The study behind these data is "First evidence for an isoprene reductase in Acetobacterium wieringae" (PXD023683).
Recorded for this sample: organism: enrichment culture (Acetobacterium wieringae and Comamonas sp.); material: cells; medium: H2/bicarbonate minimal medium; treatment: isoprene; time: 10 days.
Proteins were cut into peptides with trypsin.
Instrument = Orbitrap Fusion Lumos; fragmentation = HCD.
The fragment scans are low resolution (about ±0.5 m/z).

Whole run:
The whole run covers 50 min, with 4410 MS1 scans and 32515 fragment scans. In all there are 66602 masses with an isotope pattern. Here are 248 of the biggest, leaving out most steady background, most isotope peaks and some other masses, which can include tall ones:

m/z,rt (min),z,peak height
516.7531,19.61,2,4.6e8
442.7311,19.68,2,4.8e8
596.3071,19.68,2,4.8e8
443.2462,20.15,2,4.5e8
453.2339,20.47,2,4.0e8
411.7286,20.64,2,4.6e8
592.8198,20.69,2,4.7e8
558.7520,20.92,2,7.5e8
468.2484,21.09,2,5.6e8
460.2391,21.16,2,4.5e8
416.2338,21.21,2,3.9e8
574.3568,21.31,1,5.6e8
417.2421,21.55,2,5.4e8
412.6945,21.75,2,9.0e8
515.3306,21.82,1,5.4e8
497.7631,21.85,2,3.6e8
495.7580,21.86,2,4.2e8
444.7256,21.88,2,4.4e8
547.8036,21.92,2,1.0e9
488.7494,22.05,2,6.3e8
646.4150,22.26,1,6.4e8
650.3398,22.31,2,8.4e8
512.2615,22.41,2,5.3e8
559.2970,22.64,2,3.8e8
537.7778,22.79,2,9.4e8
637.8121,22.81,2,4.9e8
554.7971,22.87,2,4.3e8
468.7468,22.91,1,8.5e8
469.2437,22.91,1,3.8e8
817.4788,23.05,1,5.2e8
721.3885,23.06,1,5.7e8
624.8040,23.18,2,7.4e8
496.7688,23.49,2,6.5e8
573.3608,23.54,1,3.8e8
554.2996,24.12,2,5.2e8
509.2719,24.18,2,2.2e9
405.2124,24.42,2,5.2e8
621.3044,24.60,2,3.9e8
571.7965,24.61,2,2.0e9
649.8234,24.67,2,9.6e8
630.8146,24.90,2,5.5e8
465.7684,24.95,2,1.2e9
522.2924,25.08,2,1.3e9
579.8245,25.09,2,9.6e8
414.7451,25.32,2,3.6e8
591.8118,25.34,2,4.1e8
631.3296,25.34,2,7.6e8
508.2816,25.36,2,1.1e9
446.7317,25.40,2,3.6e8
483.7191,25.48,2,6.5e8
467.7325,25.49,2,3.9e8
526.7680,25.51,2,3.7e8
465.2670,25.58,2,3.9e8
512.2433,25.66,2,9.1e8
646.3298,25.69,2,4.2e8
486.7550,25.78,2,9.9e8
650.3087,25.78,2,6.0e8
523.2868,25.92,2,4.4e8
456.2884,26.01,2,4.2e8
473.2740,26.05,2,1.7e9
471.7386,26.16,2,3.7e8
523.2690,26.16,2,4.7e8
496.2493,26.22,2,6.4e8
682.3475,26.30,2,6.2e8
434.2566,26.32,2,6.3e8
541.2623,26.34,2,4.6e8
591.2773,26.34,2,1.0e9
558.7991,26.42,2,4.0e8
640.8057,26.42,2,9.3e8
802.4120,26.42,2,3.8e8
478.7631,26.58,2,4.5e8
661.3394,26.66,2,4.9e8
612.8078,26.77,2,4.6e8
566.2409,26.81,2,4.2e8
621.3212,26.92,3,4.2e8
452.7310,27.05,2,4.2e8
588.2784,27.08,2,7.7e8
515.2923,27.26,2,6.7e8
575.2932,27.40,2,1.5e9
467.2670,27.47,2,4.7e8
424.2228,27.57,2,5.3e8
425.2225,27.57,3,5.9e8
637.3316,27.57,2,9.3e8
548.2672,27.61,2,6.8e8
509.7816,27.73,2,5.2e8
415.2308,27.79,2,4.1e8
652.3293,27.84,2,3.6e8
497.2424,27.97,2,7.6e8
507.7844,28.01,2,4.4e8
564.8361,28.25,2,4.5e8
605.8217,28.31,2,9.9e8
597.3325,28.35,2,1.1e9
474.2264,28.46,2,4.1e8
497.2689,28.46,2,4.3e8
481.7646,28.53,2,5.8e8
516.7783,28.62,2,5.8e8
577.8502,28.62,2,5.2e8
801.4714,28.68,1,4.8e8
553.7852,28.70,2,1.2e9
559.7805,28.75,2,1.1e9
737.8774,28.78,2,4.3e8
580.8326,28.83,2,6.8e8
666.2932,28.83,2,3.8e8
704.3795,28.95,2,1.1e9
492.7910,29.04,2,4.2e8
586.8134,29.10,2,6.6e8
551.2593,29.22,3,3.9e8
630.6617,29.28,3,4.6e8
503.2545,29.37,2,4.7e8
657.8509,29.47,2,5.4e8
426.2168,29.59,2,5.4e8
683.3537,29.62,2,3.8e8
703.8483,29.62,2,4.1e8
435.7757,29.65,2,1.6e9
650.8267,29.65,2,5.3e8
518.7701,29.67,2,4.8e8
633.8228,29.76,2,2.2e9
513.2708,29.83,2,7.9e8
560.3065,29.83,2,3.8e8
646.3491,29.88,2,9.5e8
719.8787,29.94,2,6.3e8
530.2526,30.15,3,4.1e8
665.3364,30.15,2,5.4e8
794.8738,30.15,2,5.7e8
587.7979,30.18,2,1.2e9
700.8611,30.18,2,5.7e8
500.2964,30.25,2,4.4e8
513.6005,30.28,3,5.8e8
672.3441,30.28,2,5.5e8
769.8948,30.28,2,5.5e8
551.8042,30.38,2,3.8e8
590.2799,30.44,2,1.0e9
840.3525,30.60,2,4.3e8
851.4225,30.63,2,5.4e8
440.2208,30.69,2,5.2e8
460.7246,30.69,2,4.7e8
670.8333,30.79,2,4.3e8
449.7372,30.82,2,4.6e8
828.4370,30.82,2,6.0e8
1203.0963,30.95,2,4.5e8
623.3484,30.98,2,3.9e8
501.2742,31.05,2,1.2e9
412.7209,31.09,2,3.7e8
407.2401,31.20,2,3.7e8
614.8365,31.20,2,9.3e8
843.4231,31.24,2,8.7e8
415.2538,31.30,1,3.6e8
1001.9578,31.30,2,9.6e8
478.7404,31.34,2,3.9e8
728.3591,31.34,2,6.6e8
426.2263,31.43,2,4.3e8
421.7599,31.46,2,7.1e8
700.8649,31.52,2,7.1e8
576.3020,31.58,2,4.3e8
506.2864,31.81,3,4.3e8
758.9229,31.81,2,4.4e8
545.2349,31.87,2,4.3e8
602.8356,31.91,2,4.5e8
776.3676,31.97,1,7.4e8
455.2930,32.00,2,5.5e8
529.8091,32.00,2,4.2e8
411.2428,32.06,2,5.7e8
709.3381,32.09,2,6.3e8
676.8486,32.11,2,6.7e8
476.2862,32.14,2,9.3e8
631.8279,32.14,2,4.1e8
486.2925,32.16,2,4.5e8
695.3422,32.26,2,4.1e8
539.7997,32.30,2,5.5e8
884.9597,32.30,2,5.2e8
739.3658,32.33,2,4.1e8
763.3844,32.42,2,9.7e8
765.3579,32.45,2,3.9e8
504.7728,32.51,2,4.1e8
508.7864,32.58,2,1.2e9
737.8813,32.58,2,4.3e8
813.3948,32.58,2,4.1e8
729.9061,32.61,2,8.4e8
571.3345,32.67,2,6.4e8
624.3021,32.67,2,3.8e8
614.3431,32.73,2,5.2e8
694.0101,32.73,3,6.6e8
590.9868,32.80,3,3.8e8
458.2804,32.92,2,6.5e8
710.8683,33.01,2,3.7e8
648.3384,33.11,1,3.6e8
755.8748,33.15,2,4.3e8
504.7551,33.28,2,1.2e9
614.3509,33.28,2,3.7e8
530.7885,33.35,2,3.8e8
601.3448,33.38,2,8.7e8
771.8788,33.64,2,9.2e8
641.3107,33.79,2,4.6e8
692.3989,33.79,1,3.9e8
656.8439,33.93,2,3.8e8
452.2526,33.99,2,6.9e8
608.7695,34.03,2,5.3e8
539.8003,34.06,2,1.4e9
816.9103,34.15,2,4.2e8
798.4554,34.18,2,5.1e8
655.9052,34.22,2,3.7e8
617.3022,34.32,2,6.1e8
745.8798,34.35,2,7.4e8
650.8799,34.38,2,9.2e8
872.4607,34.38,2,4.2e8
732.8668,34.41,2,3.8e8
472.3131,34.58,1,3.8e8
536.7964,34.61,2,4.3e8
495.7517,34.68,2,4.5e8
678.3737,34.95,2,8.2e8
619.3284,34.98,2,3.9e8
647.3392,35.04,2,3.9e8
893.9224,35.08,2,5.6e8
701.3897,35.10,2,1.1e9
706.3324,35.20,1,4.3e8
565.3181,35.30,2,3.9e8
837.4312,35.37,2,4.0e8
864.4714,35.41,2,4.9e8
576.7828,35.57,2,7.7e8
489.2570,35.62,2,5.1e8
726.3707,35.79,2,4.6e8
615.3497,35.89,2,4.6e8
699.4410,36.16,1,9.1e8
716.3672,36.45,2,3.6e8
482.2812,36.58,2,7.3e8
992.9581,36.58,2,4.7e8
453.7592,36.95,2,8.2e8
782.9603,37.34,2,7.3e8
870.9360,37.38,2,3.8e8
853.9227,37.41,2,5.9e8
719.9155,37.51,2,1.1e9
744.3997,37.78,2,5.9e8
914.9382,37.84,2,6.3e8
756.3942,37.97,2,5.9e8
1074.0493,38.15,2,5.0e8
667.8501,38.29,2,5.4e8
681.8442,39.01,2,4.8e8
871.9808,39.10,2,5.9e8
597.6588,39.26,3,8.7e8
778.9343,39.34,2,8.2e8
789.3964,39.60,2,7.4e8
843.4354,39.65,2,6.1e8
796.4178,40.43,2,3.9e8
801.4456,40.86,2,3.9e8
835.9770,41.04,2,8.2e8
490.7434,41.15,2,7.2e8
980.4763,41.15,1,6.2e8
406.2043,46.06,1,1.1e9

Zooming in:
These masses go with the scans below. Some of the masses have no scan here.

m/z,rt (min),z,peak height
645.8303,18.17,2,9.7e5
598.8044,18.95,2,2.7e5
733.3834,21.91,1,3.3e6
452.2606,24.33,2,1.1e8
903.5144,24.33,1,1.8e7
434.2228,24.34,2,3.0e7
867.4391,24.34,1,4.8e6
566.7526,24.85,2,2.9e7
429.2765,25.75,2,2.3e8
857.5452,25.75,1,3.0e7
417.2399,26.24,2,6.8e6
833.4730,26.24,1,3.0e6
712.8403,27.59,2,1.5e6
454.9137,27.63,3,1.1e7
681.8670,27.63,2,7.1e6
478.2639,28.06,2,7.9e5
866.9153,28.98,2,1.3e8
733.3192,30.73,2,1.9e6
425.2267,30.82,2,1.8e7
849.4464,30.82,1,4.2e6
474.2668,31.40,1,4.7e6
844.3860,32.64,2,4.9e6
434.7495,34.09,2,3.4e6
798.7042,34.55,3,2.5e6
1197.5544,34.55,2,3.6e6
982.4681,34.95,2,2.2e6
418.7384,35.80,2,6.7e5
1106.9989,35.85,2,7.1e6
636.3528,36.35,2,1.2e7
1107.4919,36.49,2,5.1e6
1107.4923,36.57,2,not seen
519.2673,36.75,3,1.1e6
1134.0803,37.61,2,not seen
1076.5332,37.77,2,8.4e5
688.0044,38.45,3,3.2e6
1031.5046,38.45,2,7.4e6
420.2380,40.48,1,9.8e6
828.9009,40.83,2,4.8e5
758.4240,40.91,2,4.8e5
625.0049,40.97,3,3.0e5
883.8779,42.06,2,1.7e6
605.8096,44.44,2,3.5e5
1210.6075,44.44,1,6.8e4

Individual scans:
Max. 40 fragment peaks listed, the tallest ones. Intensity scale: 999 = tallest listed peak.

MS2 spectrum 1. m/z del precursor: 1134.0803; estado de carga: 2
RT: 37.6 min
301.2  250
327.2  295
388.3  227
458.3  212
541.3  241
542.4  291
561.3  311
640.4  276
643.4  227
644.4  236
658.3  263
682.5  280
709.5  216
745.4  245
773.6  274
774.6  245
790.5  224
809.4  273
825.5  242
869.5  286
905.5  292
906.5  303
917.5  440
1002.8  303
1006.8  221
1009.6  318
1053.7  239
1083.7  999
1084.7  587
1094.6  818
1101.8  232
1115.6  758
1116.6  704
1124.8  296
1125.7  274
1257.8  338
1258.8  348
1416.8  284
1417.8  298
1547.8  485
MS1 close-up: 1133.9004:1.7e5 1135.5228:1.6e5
Matches:
1) VTVDDKSYTPQ(+0.98)EISAMILQK, probability 60%
2) VTVDDKSYTPQEISAMILQK selected as M+1, probability 5%
3) something unlisted, probability 35%
The 1 Da shift has two readings: isotope or deamidation.
Fragment annotation under the best match: 388.3 (y3 +LQK), 790.5 (y7), 1258.8 (y11), 869.5 (y15(2+)), 658.3 (b6), 745.4 (b7 +S), 1009.6 (b9 +YT), 640.4 (b6-H2O), 1547.8 (b14-NH3)

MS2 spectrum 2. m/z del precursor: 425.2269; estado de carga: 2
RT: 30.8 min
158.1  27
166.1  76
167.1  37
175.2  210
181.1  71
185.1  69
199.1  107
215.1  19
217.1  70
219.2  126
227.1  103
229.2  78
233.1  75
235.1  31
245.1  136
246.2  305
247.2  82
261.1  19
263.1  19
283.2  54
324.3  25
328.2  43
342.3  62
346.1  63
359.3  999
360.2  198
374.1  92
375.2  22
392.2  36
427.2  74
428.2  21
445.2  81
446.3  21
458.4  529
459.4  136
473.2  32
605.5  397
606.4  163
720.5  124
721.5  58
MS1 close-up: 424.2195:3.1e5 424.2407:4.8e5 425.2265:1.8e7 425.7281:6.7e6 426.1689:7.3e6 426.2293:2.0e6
Matches:
1) EDFVLAR, probability 99%
Fragment annotation: 175.2 (y1 +R), 246.2 (y2 +A), 359.3 (y3 +L), 458.4 (y4 +V), 605.5 (y5 +F), 720.5 (y6 +D), 245.1 (b2 +ED), 392.2 (b3 +F), 158.1 (y1-NH3), 229.2 (y2-NH3), 342.3 (y3-NH3), 227.1 (b2-H2O), 374.1 (b3-H2O), 473.2 (b4-H2O), 217.1 (a2), 360.2 (y3+i), 459.4 (y4+i), 606.4 (y5+i), 721.5 (y6+i)

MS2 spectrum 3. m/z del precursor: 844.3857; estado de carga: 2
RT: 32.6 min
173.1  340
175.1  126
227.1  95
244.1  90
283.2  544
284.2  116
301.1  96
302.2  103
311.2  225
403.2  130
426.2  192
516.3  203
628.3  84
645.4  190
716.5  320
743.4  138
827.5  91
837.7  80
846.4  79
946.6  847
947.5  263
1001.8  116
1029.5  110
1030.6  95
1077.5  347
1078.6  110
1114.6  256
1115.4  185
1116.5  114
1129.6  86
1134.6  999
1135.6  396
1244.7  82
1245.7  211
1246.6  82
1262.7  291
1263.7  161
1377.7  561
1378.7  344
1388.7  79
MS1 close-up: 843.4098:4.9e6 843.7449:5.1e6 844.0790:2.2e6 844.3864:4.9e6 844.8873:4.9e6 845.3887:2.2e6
Matches:
1) FYDQGMTEAEIVER, probability 99%
Fragment annotation: 175.1 (y1 +R), 403.2 (y3 +VE), 516.3 (y4 +I), 645.4 (y5 +E), 716.5 (y6 +A), 946.6 (y8 +TE), 1077.5 (y9 +M), 1134.6 (y10 +G), 1262.7 (y11 +Q), 1377.7 (y12 +D), 311.2 (b2 +FY), 426.2 (b3 +D), 628.3 (y5-NH3), 827.5 (y7-H2O), 1244.7 (y11-H2O), 1245.7 (y11-NH3), 283.2 (a2), 947.5 (y8+i), 1078.6 (y9+i), 1135.6 (y10+i), 1246.6 (y11-NH3+i), 1263.7 (y11+i), 1378.7 (y12+i)

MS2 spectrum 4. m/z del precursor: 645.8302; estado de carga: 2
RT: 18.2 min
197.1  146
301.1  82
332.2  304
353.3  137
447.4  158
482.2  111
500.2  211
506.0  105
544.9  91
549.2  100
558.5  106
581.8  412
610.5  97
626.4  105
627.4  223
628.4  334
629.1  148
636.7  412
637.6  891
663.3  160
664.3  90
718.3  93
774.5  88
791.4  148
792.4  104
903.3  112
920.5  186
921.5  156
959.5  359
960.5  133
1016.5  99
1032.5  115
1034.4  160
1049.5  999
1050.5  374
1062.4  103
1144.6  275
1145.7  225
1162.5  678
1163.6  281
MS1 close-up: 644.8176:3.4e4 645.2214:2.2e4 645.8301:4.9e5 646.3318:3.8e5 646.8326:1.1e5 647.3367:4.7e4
Matches:
1) KIEEQSEDGKK, probability 99%
Fragment annotation: 332.2 (y3 +GKK), 447.4 (y4 +D), 663.3 (y6 +SE), 791.4 (y7 +Q), 920.5 (y8 +E), 1049.5 (y9 +E), 1162.5 (y10 +I), 581.8 (y10(2+)), 500.2 (b4), 628.4 (b5 +Q), 959.5 (b8 +SED), 1016.5 (b9 +G), 1144.6 (b10 +K), 774.5 (y7-NH3), 903.3 (y8-NH3), 1032.5 (y9-NH3), 353.3 (b3-H2O), 482.2 (b4-H2O), 636.7 (precursor-H2O(2+)), 664.3 (y6+i), 960.5 (b8+i), 1050.5 (y9+i), 1145.7 (b10+i), 1163.6 (y10+i)

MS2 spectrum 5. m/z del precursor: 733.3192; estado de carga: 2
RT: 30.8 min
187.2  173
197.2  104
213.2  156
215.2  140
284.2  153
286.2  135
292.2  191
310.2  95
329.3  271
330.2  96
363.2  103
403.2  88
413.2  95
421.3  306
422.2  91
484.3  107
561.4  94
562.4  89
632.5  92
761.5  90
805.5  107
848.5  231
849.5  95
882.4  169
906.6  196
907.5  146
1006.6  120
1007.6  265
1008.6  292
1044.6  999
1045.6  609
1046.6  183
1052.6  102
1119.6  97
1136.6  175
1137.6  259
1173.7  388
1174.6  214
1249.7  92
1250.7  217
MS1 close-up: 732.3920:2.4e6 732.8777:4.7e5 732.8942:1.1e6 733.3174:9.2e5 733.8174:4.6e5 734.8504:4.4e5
Matches: no reliable match

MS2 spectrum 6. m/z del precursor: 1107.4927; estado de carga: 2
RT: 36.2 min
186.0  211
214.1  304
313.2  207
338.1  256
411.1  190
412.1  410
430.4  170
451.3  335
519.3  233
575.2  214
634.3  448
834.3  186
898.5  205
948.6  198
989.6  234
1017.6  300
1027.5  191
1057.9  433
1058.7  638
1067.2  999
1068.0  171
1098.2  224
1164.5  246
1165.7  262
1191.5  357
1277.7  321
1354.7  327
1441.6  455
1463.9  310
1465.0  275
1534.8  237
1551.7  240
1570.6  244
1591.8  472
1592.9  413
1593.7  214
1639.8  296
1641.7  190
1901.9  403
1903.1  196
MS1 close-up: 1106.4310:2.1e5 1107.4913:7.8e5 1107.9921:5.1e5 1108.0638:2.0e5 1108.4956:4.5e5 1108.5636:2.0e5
Matches:
1) NVVFN(+0.98)GNNYSDEWVEEAAR, probability 70%
2) something unlisted, probability 30%
Fragment annotation: 989.6 (y8), 1191.5 (y10 +SD), 1354.7 (y11 +Y), 1901.9 (y16), 214.1 (b2 +NV), 313.2 (b3 +V), 575.2 (y5 or b5), 1639.8 (y14 or b14), 1903.1 (y16+i)

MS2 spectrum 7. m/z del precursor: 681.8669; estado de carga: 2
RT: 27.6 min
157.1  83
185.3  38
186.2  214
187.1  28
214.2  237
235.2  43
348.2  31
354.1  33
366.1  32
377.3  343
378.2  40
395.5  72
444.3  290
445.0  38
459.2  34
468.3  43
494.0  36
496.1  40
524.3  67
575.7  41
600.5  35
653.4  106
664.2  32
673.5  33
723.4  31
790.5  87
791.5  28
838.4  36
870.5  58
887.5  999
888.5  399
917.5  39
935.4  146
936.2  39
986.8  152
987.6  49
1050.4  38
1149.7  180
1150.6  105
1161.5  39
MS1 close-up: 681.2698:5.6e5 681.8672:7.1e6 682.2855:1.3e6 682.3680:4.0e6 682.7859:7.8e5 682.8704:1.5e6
Matches:
1) NVYVPHEVHIR, probability 99%
Fragment annotation: 524.3 (y4), 653.4 (y5 +E), 790.5 (y6 +H), 887.5 (y7 +P), 444.3 (y7(2+)), 494.0 (y8(2+) +V), 1149.7 (y9 +Y), 214.2 (b2 +NV), 377.3 (b3 +Y), 157.1 (y1-H2O), 870.5 (y7-NH3), 459.2 (b4-NH3), 186.2 (a2), 378.2 (b3+i), 791.5 (y6+i), 888.5 (y7+i), 1150.6 (y9+i)

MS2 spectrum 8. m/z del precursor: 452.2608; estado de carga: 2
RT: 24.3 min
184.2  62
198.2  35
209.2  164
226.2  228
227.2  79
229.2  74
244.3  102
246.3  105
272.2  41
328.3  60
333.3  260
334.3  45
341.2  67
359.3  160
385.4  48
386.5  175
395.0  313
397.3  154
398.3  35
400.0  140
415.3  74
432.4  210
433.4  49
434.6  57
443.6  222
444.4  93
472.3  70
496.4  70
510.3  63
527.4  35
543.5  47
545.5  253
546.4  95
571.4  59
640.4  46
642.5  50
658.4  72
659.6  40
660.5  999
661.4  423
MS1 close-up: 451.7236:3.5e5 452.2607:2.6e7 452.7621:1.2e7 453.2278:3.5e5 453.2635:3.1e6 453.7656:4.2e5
Matches:
1) DKDIVSVK, probability 99%
Fragment annotation: 246.3 (y2 +VK), 333.3 (y3 +S), 432.4 (y4 +V), 545.5 (y5 +I), 660.5 (y6 +D), 395.0 (y7(2+) +K), 244.3 (b2 +DK), 359.3 (b3 +D), 472.3 (b4 +I), 571.4 (b5 +V), 658.4 (b6 +S), 229.2 (y2-NH3), 415.3 (y4-NH3), 527.4 (y5-H2O), 642.5 (y6-H2O), 226.2 (b2-H2O), 341.2 (b3-H2O), 640.4 (b6-H2O), 443.6 (precursor-H2O(2+)), 433.4 (y4+i), 546.4 (y5+i), 659.6 (b6+i), 661.4 (y6+i)

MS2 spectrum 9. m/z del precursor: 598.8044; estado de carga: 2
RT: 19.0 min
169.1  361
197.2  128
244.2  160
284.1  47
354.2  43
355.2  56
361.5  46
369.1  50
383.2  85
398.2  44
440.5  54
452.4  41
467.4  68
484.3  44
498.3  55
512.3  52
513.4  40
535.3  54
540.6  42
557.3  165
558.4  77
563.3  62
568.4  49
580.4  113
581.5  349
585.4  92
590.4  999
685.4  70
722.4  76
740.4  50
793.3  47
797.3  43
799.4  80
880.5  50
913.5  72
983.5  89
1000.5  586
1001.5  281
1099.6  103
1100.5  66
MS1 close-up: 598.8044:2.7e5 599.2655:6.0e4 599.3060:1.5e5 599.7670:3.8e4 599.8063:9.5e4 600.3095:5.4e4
Matches:
1) PVSNNQGQQPK, probability 99%
Fragment annotation: 244.2 (y2 +PK), 557.3 (y5 +GQQ), 685.4 (y6 +Q), 799.4 (y7 +N), 913.5 (y8 +N), 1000.5 (y9 +S), 1099.6 (y10 +V), 197.2 (b2 +PV), 284.1 (b3 +S), 398.2 (b4 +N), 512.3 (b5 +N), 354.2 (y3-H2O), 355.2 (y3-NH3), 983.5 (y9-NH3), 169.1 (a2), 484.3 (a5), 797.3 (a8), 558.4 (y5+i), 1001.5 (y9+i), 1100.5 (y10+i)

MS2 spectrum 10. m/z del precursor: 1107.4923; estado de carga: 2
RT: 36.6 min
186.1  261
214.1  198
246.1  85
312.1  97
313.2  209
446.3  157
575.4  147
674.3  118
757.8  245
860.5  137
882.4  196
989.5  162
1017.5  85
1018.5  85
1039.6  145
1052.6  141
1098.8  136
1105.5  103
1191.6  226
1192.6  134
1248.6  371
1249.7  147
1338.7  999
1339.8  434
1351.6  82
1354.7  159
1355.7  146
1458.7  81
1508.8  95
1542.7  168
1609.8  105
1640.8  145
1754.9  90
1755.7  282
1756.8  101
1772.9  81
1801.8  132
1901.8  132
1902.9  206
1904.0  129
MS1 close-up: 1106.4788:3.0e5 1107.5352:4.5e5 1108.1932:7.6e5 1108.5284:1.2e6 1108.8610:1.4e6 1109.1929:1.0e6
Matches:
1) NVVFNGN(+0.98)NYSDEWVEEAAR, probability 20%
2) NVVFN(+0.98)GNNYSDEWVEEAAR, probability 20%
3) NVVFNGNN(+0.98)YSDEWVEEAAR, probability 20%
4) something unlisted, probability 40%
Localization is not certain.
Fragment annotation under the best match: 246.1 (y2 +AR), 446.3 (y4 +EA), 575.4 (y5 +E), 674.3 (y6 +V), 989.5 (y8 +EW), 1191.6 (y10 +SD), 1354.7 (y11 +Y), 1640.8 (y14 +GN(+0.98)N), 1754.9 (y15 +N), 1901.8 (y16 +F), 214.1 (b2 +NV), 313.2 (b3 +V), 186.1 (a2), 860.5 (b8 or y7), 1098.8 (precursor-H2O(2+)), 1192.6 (y10+i), 1355.7 (y11+i)

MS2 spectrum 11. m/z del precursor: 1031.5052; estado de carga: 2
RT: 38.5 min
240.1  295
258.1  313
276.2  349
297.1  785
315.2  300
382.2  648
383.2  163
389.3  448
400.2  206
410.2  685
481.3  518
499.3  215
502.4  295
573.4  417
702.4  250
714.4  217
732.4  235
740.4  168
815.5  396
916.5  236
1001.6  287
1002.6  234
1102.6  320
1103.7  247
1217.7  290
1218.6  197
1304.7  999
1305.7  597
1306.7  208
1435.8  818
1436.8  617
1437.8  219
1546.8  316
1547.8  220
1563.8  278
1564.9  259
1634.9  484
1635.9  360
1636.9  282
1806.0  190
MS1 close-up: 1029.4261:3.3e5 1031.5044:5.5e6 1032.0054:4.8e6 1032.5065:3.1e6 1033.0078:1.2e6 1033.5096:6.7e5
Matches:
1) EQGLAQMSDTGELEAIIEK, probability 99%
Fragment annotation: 276.2 (y2 +EK), 389.3 (y3 +I), 502.4 (y4 +I), 573.4 (y5 +A), 702.4 (y6 +E), 815.5 (y7 +L), 1001.6 (y9 +GE), 1102.6 (y10 +T), 1217.7 (y11 +D), 1304.7 (y12 +S), 1435.8 (y13 +M), 1563.8 (y14 +Q), 1634.9 (y15 +A), 258.1 (b2 +EQ), 315.2 (b3 +G), 499.3 (b5 +LA), 1546.8 (y14-NH3), 240.1 (b2-H2O), 297.1 (b3-H2O), 410.2 (b4-H2O), 481.3 (b5-H2O), 740.4 (b7-H2O), 400.2 (a4), 1002.6 (y9+i), 1103.7 (y10+i), 1218.6 (y11+i), 1305.7 (y12+i), 1436.8 (y13+i), 1547.8 (y14-NH3+i), 1564.9 (y14+i), 1635.9 (y15+i)

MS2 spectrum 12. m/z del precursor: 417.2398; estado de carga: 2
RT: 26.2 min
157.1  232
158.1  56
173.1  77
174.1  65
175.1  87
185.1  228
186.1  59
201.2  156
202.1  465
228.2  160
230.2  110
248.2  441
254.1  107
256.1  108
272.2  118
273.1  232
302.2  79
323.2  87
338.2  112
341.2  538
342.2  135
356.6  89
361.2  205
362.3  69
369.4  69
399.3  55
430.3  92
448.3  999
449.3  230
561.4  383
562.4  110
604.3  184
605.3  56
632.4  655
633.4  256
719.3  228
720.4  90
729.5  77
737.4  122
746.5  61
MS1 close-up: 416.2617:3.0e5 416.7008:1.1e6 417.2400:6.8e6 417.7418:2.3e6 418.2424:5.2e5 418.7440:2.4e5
Matches:
1) SNAISLTK, probability 99%
Fragment annotation: 248.2 (y2 +TK), 361.2 (y3 +L), 448.3 (y4 +S), 561.4 (y5 +I), 632.4 (y6 +A), 746.5 (y7 +N), 202.1 (b2 +SN), 273.1 (b3 +A), 230.2 (y2-H2O), 430.3 (y4-H2O), 729.5 (y7-NH3), 185.1 (b2-NH3), 256.1 (b3-NH3), 362.3 (y3+i), 449.3 (y4+i), 562.4 (y5+i), 633.4 (y6+i)

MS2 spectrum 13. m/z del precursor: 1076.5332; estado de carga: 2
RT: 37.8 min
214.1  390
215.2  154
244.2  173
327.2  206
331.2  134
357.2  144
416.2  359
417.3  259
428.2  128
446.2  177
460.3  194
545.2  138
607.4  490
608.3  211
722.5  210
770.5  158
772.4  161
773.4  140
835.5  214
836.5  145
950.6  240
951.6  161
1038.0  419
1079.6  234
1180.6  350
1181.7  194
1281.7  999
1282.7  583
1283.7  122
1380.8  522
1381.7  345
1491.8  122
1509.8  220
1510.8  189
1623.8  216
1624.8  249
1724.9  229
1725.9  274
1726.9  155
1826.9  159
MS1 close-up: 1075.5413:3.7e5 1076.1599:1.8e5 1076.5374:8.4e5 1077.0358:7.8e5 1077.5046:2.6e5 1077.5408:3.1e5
Matches:
1) VNLTTNEVTTEDLDFELAK, probability 99%
Fragment annotation: 331.2 (y3 +LAK), 460.3 (y4 +E), 607.4 (y5 +F), 722.5 (y6 +D), 835.5 (y7 +L), 950.6 (y8 +D), 1079.6 (y9 +E), 1180.6 (y10 +T), 1281.7 (y11 +T), 1380.8 (y12 +V), 1509.8 (y13 +E), 1623.8 (y14 +N), 1724.9 (y15 +T), 214.1 (b2 +VN), 327.2 (b3 +L), 428.2 (b4 +T), 772.4 (b7 +TNE), 1491.8 (y13-H2O), 608.3 (y5+i), 836.5 (y7+i), 951.6 (y8+i), 1181.7 (y10+i), 1282.7 (y11+i), 1381.7 (y12+i), 1510.8 (y13+i), 1624.8 (y14+i), 1725.9 (y15+i)

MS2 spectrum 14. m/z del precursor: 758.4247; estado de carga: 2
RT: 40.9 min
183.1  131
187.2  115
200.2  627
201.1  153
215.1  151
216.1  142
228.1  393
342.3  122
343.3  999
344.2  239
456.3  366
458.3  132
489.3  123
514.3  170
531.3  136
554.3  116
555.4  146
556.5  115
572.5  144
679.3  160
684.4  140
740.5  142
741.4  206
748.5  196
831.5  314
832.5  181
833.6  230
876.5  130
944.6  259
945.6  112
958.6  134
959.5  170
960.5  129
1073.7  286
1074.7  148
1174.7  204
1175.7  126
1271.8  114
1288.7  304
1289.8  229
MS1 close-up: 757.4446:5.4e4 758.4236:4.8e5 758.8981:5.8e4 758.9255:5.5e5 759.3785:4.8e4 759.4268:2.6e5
Matches:
1) NLNTELFEVIPVK, probability 99%
Fragment annotation: 343.3 (y3 +PVK), 456.3 (y4 +I), 555.4 (y5 +V), 684.4 (y6 +E), 831.5 (y7 +F), 944.6 (y8 +L), 1073.7 (y9 +E), 1174.7 (y10 +T), 1288.7 (y11 +N), 228.1 (b2 +NL), 342.3 (b3 +N), 832.5 (b7), 1271.8 (y11-NH3), 554.3 (b5-H2O), 200.2 (a2), 945.6 (y8+i), 1074.7 (y9+i), 1175.7 (y10+i), 1289.8 (y11+i)

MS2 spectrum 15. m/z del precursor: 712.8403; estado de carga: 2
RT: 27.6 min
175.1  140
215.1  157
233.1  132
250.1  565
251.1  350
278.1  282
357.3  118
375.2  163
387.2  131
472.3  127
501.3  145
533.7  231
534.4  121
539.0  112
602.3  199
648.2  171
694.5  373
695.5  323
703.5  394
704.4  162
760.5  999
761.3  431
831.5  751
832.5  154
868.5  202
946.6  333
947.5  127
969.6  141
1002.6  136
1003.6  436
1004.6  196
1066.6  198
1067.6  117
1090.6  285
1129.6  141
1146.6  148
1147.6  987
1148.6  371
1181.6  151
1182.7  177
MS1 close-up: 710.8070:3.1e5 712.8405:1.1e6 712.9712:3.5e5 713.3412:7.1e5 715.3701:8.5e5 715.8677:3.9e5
Matches:
1) NYGSGN(+0.98)AGTTNVLR, probability 95%
Fragment annotation: 175.1 (y1 +R), 387.2 (y3 +VL), 501.3 (y4 +N), 602.3 (y5 +T), 703.5 (y6 +T), 760.5 (y7 +G), 831.5 (y8 +A), 946.6 (y9 +N(+0.98)), 1003.6 (y10 +G), 1090.6 (y11 +S), 1147.6 (y12 +G), 278.1 (b2 +NY), 1129.6 (y12-H2O), 250.1 (a2), 704.4 (y6+i), 761.3 (y7+i), 832.5 (y8+i), 947.5 (y9+i), 1004.6 (y10+i), 1148.6 (y12+i)

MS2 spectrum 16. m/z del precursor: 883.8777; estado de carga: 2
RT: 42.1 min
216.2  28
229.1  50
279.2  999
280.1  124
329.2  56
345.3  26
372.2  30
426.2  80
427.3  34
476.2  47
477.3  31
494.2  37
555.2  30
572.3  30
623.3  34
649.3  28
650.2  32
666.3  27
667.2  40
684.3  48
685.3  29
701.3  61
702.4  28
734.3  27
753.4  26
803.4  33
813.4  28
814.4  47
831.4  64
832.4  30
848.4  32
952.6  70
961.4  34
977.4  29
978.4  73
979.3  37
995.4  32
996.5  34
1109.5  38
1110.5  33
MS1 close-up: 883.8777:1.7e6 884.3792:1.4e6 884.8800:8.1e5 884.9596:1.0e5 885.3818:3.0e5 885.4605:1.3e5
Matches:
1) NNTNQEFFMNTFPY, probability 99%
Fragment annotation: 279.2 (y2 +PY), 229.1 (b2 +NN), 572.3 (b5 +TNQ), 701.3 (b6 +E), 848.4 (b7 +F), 995.4 (b8 +F), 623.3 (y5-H2O), 555.2 (b5-NH3), 684.3 (b6-NH3), 831.4 (b7-NH3), 977.4 (b8-H2O), 978.4 (b8-NH3), 1109.5 (b9-NH3), 426.2 (y3 or b4-H2O), 702.4 (b6+i), 832.4 (b7-NH3+i), 979.3 (b8-NH3+i), 1110.5 (b9-NH3+i)

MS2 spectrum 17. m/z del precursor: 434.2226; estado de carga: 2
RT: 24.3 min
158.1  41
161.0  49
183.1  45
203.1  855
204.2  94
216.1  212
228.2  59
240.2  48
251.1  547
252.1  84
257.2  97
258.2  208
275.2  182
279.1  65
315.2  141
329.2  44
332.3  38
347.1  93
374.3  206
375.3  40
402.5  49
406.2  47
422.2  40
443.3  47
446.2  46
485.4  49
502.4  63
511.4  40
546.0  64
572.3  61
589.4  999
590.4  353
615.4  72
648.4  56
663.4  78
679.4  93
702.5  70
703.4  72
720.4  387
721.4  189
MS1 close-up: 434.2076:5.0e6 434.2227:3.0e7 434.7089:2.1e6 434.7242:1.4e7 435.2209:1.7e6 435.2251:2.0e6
Matches:
1) FMSQVQK, probability 99%
Fragment annotation: 275.2 (y2 +QK), 374.3 (y3 +V), 502.4 (y4 +Q), 589.4 (y5 +S), 720.4 (y6 +M), 279.1 (b2 +FM), 257.2 (y2-H2O), 258.2 (y2-NH3), 485.4 (y4-NH3), 572.3 (y5-NH3), 702.5 (y6-H2O), 251.1 (a2), 375.3 (y3+i), 590.4 (y5+i)

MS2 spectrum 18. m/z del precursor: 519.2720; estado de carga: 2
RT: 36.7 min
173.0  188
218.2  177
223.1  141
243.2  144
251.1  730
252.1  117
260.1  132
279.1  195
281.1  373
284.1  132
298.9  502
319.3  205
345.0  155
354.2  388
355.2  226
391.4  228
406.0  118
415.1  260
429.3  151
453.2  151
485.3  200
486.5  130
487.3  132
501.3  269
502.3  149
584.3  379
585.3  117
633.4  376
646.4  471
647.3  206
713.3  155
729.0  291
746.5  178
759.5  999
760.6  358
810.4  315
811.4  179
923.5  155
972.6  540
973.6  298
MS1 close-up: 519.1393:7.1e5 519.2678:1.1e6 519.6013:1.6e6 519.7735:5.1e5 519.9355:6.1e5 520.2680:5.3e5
Matches: no reliable match

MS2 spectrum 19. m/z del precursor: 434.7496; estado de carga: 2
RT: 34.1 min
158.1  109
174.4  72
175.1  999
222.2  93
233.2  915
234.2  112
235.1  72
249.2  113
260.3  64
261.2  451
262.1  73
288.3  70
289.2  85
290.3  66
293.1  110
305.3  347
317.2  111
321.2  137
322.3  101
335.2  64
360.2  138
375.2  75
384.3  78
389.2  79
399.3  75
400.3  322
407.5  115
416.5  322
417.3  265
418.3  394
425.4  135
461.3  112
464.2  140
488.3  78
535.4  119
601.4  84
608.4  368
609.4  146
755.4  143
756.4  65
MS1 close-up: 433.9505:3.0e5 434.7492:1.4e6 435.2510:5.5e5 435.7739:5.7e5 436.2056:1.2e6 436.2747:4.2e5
Matches:
1) LFFTVNK, probability 85%
2) something unlisted, probability 15%
Fragment annotation: 360.2 (y3 +VNK), 461.3 (y4 +T), 608.4 (y5 +F), 755.4 (y6 +F), 222.2 (y4-H2O(2+)), 233.2 (a2), 261.2 (y2 or b2), 609.4 (y5+i), 756.4 (y6+i)

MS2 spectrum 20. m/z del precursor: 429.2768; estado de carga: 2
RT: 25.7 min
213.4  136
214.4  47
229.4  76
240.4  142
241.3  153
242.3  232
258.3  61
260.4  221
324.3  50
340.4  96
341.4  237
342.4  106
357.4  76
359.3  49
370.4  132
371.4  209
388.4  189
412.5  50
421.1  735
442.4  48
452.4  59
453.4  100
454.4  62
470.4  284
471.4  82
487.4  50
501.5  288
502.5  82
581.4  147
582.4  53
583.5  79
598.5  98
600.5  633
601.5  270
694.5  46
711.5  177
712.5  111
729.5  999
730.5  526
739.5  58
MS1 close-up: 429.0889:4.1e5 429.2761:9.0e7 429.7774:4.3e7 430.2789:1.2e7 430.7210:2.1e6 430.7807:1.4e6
Matches:
1) KEVIQLK, probability 95%
Fragment annotation: 260.4 (y2 +LK), 388.4 (y3 +Q), 501.5 (y4 +I), 600.5 (y5 +V), 729.5 (y6 +E), 258.3 (b2 +KE), 357.4 (b3 +V), 470.4 (b4 +I), 598.5 (b5 +Q), 711.5 (b6 +L), 242.3 (y2-H2O), 370.4 (y3-H2O), 371.4 (y3-NH3), 583.5 (y5-NH3), 241.3 (b2-NH3), 340.4 (b3-NH3), 452.4 (b4-H2O), 453.4 (b4-NH3), 581.4 (b5-NH3), 694.5 (b6-NH3), 442.4 (a4), 471.4 (b4+i), 502.5 (y4+i), 582.4 (b5-NH3+i), 601.5 (y5+i), 730.5 (y6+i)

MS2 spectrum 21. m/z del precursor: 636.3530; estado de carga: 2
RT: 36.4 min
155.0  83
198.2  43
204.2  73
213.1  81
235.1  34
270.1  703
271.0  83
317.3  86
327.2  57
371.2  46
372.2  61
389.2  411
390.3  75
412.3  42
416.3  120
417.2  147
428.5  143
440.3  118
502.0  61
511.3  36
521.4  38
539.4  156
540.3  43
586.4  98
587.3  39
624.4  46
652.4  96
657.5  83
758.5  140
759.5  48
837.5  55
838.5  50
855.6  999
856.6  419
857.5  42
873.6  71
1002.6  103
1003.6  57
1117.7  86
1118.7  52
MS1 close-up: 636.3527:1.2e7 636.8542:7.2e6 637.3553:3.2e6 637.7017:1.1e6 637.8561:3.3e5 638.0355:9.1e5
Matches:
1) GPDFPTAGIVLGK, probability 99%
Fragment annotation: 204.2 (y2 +GK), 317.3 (y3 +L), 416.3 (y4 +V), 586.4 (y6 +GI), 657.5 (y7 +A), 758.5 (y8 +T), 855.6 (y9 +P), 428.5 (y9(2+)), 1002.6 (y10 +F), 502.0 (y10(2+)), 1117.7 (y11 +D), 155.0 (b2 +GP), 270.1 (b3 +D), 417.2 (b4 +F), 511.3 (y5-H2O), 837.5 (y9-H2O), 389.2 (a4), 759.5 (y8+i), 856.6 (y9+i), 1003.6 (y10+i), 1118.7 (y11+i)

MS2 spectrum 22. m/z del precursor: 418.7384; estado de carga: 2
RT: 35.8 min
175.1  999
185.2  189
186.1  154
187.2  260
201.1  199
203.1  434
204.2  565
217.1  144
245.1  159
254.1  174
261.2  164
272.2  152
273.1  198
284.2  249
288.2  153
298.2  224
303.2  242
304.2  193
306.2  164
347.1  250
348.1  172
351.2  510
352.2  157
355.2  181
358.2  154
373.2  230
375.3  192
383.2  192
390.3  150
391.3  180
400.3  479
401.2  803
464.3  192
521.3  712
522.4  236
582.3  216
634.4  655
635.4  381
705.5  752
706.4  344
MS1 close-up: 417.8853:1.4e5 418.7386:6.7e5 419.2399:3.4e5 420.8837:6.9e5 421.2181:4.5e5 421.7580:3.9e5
Matches:
1) MAIGLFGK, probability 99%
Fragment annotation: 204.2 (y2 +GK), 351.2 (y3 +F), 464.3 (y4 +L), 521.3 (y5 +G), 261.2 (y5(2+)), 634.4 (y6 +I), 705.5 (y7 +A), 203.1 (b2 +MA), 373.2 (b4 +IG), 187.2 (y2-NH3), 185.2 (b2-H2O), 298.2 (b3-H2O), 355.2 (b4-H2O), 175.1 (a2), 288.2 (a3), 352.2 (y3+i), 522.4 (y5+i), 706.4 (y7+i)

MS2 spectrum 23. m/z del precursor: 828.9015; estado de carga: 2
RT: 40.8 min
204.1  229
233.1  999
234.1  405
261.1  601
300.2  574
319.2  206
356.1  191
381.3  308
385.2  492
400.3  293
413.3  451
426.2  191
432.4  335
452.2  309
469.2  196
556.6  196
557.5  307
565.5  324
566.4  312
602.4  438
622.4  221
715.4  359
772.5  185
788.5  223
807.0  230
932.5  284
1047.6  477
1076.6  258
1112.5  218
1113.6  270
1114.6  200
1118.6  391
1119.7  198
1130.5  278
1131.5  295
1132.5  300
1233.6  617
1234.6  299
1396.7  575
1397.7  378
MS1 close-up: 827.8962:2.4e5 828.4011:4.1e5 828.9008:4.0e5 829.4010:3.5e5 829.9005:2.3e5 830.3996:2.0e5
Matches:
1) LFYDADCNLGLLDGK, probability 99%
Fragment annotation: 204.1 (y2 +GK), 319.2 (y3 +D), 432.4 (y4 +L), 602.4 (y6 +GL), 715.4 (y7 +L), 932.5 (y9 +CN), 1047.6 (y10 +D), 1118.6 (y11 +A), 1233.6 (y12 +D), 1396.7 (y13 +Y), 772.5 (y14(2+) +F), 261.1 (b2 +LF), 1112.5 (b10), 233.1 (a2), 1119.7 (y11+i), 1234.6 (y12+i), 1397.7 (y13+i)

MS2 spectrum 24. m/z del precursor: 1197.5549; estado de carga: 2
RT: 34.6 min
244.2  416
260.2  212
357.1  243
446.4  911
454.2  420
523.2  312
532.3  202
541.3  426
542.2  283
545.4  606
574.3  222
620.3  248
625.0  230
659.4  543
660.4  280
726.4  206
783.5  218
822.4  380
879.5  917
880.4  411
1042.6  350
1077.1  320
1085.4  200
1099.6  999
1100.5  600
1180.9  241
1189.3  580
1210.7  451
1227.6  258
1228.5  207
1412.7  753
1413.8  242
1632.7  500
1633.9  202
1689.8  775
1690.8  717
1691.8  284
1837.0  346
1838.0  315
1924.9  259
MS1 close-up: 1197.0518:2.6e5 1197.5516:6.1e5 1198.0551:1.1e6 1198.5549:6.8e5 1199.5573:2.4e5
Matches:
1) QDLNSFGGYGQQGYGYNVGELK, probability 99%
Fragment annotation: 260.2 (y2 +LK), 446.4 (y4 +GE), 545.4 (y5 +V), 659.4 (y6 +N), 822.4 (y7 +Y), 879.5 (y8 +G), 1042.6 (y9 +Y), 1099.6 (y10 +G), 1227.6 (y11 +Q), 1412.7 (y13 +GQ), 1632.7 (y15 +GY), 1689.8 (y16 +G), 1837.0 (y17 +F), 244.2 (b2 +QD), 357.1 (b3 +L), 454.2 (b4-NH3), 541.3 (b5-NH3), 660.4 (y6+i), 880.4 (y8+i), 1100.5 (y10+i), 1228.5 (y11+i), 1413.8 (y13+i), 1633.9 (y15+i), 1690.8 (y16+i), 1838.0 (y17+i)

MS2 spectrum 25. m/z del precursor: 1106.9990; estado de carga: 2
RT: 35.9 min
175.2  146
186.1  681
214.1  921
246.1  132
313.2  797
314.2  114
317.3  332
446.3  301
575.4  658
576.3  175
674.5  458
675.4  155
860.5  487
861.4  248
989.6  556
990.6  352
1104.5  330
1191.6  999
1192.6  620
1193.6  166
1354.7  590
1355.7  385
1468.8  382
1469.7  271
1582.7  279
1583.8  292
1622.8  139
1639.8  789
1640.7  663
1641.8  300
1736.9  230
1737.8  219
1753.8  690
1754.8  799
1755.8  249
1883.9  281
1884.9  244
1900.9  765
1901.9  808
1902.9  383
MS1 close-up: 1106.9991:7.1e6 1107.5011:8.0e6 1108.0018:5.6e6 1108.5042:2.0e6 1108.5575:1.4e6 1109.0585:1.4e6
Matches:
1) NVVFNGNNYSDEWVEEAAR, probability 99%
Fragment annotation: 175.2 (y1 +R), 246.1 (y2 +A), 317.3 (y3 +A), 446.3 (y4 +E), 575.4 (y5 +E), 674.5 (y6 +V), 860.5 (y7 +W), 989.6 (y8 +E), 1104.5 (y9 +D), 1191.6 (y10 +S), 1354.7 (y11 +Y), 1468.8 (y12 +N), 1582.7 (y13 +N), 1639.8 (y14 +G), 1753.8 (y15 +N), 1900.9 (y16 +F), 214.1 (b2 +NV), 313.2 (b3 +V), 1622.8 (y14-NH3), 1736.9 (y15-NH3), 1883.9 (y16-NH3), 186.1 (a2), 576.3 (y5+i), 675.4 (y6+i), 861.4 (y7+i), 990.6 (y8+i), 1192.6 (y10+i), 1355.7 (y11+i), 1469.7 (y12+i), 1583.8 (y13+i), 1640.7 (y14+i), 1737.8 (y15-NH3+i), 1754.8 (y15+i), 1884.9 (y16-NH3+i), 1901.9 (y16+i)

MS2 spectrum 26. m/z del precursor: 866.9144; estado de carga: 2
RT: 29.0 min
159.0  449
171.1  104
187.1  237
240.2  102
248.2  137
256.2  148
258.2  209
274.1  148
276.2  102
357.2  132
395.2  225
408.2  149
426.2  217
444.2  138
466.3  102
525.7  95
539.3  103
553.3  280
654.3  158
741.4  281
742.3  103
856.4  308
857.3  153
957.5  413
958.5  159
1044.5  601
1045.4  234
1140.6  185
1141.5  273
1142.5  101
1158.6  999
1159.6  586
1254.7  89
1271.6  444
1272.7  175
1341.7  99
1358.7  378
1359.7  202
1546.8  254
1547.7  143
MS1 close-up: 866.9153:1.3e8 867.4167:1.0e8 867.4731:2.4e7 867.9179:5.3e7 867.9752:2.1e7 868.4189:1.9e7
Matches:
1) SVSTSLNSTDSTSAFTK, probability 99%
Fragment annotation: 248.2 (y2 +TK), 395.2 (y3 +F), 466.3 (y4 +A), 553.3 (y5 +S), 654.3 (y6 +T), 741.4 (y7 +S), 856.4 (y8 +D), 957.5 (y9 +T), 1044.5 (y10 +S), 1158.6 (y11 +N), 1271.6 (y12 +L), 1358.7 (y13 +S), 1546.8 (y15 +ST), 187.1 (b2 +SV), 274.1 (b3 +S), 1140.6 (y11-H2O), 1141.5 (y11-NH3), 1254.7 (y12-NH3), 1341.7 (y13-NH3), 256.2 (b3-H2O), 357.2 (b4-H2O), 444.2 (b5-H2O), 159.0 (a2), 742.3 (y7+i), 857.3 (y8+i), 958.5 (y9+i), 1045.4 (y10+i), 1142.5 (y11-NH3+i), 1159.6 (y11+i), 1272.7 (y12+i), 1359.7 (y13+i), 1547.7 (y15+i)

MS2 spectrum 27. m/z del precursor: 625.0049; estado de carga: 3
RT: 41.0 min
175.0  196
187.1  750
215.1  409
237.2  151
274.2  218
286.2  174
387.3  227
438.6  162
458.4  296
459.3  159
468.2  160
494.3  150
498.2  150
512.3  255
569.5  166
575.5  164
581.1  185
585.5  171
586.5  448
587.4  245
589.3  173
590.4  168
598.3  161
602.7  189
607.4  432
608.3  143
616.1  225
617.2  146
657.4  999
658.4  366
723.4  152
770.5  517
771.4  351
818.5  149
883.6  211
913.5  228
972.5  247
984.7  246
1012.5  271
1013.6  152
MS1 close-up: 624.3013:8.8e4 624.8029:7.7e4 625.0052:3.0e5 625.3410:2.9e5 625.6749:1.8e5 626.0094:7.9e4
Matches:
1) DVAGDGTTTATLLAQAIVR, probability 99%
Fragment annotation: 175.0 (y1 +R), 274.2 (y2 +V), 387.3 (y3 +I), 458.4 (y4 +A), 586.5 (y5 +Q), 657.4 (y6 +A), 770.5 (y7 +L), 883.6 (y8 +L), 984.7 (y9 +T), 215.1 (b2 +DV), 286.2 (b3 +A), 818.5 (b9), 598.3 (b7-H2O), 187.1 (a2), 658.4 (y6+i)

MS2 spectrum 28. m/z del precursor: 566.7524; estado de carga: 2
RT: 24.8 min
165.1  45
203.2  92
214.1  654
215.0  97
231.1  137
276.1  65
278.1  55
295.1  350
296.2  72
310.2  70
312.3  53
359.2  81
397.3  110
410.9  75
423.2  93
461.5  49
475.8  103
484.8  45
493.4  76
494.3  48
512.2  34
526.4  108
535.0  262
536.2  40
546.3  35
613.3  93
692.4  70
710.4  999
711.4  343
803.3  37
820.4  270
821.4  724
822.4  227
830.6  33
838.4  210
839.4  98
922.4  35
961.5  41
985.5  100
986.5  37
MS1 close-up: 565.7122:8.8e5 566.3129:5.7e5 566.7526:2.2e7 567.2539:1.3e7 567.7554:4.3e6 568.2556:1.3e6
Matches: no confident match

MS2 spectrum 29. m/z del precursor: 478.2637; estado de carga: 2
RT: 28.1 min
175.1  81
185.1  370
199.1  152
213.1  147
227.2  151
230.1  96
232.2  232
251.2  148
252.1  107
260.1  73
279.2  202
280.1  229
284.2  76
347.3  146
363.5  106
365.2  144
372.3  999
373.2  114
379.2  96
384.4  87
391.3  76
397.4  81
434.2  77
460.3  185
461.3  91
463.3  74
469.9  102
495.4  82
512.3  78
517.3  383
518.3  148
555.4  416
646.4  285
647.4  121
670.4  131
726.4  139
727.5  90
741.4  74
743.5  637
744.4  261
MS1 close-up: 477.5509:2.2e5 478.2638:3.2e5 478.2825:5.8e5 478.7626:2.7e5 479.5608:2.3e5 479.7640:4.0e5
Matches:
1) VIPEGLN(+0.98)GR, probability 98%
Fragment annotation: 175.1 (y1 +R), 232.2 (y2 +G), 347.3 (y3 +N(+0.98)), 460.3 (y4 +L), 517.3 (y5 +G), 646.4 (y6 +E), 743.5 (y7 +P), 372.3 (y7(2+)), 213.1 (b2 +VI), 185.1 (a2), 518.3 (y5+i), 647.4 (y6+i), 744.4 (y7+i)

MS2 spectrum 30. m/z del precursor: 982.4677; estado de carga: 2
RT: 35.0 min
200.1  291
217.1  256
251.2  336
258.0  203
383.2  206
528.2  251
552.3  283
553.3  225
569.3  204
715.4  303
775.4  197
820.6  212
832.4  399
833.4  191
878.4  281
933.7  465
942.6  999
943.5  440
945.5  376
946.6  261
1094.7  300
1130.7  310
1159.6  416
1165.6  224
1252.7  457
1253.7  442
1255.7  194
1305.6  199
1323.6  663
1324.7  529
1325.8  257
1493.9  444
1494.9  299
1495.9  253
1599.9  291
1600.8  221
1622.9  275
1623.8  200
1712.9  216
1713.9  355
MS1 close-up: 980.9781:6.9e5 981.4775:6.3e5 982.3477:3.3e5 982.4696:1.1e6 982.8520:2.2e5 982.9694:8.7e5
Matches:
1) AAAQEGIASASEYYYELK, probability 99%
Fragment annotation: 552.3 (y4), 715.4 (y5 +Y), 878.4 (y6 +Y), 1094.7 (y8 +SE), 1165.6 (y9 +A), 1252.7 (y10 +S), 1323.6 (y11 +A), 1493.9 (y13 +GI), 1622.9 (y14 +E), 528.2 (b6), 1305.6 (y11-H2O), 1253.7 (y10+i), 1324.7 (y11+i), 1494.9 (y13+i), 1623.8 (y14+i)

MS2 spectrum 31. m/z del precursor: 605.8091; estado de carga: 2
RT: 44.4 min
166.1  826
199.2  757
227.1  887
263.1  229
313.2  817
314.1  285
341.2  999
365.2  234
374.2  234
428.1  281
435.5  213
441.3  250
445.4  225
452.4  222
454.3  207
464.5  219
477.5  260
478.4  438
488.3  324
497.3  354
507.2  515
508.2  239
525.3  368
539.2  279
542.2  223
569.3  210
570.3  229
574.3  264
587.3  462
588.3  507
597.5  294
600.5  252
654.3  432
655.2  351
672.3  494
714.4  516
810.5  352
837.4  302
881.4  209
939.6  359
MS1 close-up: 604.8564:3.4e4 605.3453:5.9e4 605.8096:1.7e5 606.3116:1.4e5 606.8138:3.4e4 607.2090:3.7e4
Matches:
1) ILFPENPSFF, probability 99%
Fragment annotation: 166.1 (y1 +F), 313.2 (y2 +F), 497.3 (y4 +PS), 837.4 (y7 +PEN), 227.1 (b2 +IL), 374.2 (b3 +F), 600.5 (b5 +PE), 714.4 (b6 +N), 454.3 (b4-NH3), 881.4 (b8-NH3), 199.2 (a2)

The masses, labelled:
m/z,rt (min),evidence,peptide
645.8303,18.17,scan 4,KIEEQSEDGKK
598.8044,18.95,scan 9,PVSNNQGQQPK
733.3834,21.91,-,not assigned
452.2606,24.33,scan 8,DKDIVSVK
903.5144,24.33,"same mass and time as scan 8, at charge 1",DKDIVSVK
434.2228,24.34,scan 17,FMSQVQK
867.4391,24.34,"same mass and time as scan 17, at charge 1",FMSQVQK
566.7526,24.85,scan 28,not assigned
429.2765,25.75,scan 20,KEVIQLK
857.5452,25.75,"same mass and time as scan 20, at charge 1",KEVIQLK
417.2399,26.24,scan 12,SNAISLTK
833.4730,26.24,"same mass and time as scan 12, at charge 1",SNAISLTK
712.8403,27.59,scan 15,NYGSGN(+0.98)AGTTNVLR
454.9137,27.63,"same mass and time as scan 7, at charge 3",NVYVPHEVHIR
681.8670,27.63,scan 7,NVYVPHEVHIR
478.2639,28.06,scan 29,VIPEGLN(+0.98)GR
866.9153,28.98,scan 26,SVSTSLNSTDSTSAFTK
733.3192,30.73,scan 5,not assigned
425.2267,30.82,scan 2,EDFVLAR
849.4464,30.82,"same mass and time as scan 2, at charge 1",EDFVLAR
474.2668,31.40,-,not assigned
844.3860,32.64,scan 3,FYDQGMTEAEIVER
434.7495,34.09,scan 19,LFFTVNK
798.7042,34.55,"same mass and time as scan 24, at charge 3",QDLNSFGGYGQQGYGYNVGELK
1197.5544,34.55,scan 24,QDLNSFGGYGQQGYGYNVGELK
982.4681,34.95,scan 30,AAAQEGIASASEYYYELK
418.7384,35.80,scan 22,MAIGLFGK
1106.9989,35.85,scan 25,NVVFNGNNYSDEWVEEAAR
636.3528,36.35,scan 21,GPDFPTAGIVLGK
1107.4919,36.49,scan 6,NVVFN(+0.98)GNNYSDEWVEEAAR (uncertain)
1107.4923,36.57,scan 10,NVVFNGN(+0.98)NYSDEWVEEAAR (only a guess)
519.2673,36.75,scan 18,not assigned
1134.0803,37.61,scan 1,VTVDDKSYTPQ(+0.98)EISAMILQK (uncertain)
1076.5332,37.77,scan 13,VNLTTNEVTTEDLDFELAK
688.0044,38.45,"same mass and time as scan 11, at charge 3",EQGLAQMSDTGELEAIIEK
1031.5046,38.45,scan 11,EQGLAQMSDTGELEAIIEK
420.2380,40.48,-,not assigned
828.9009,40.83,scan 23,LFYDADCNLGLLDGK
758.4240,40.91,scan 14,NLNTELFEVIPVK
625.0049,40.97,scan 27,DVAGDGTTTATLLAQAIVR
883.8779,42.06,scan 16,NNTNQEFFMNTFPY
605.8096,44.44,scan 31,ILFPENPSFF
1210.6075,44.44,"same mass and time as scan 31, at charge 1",ILFPENPSFF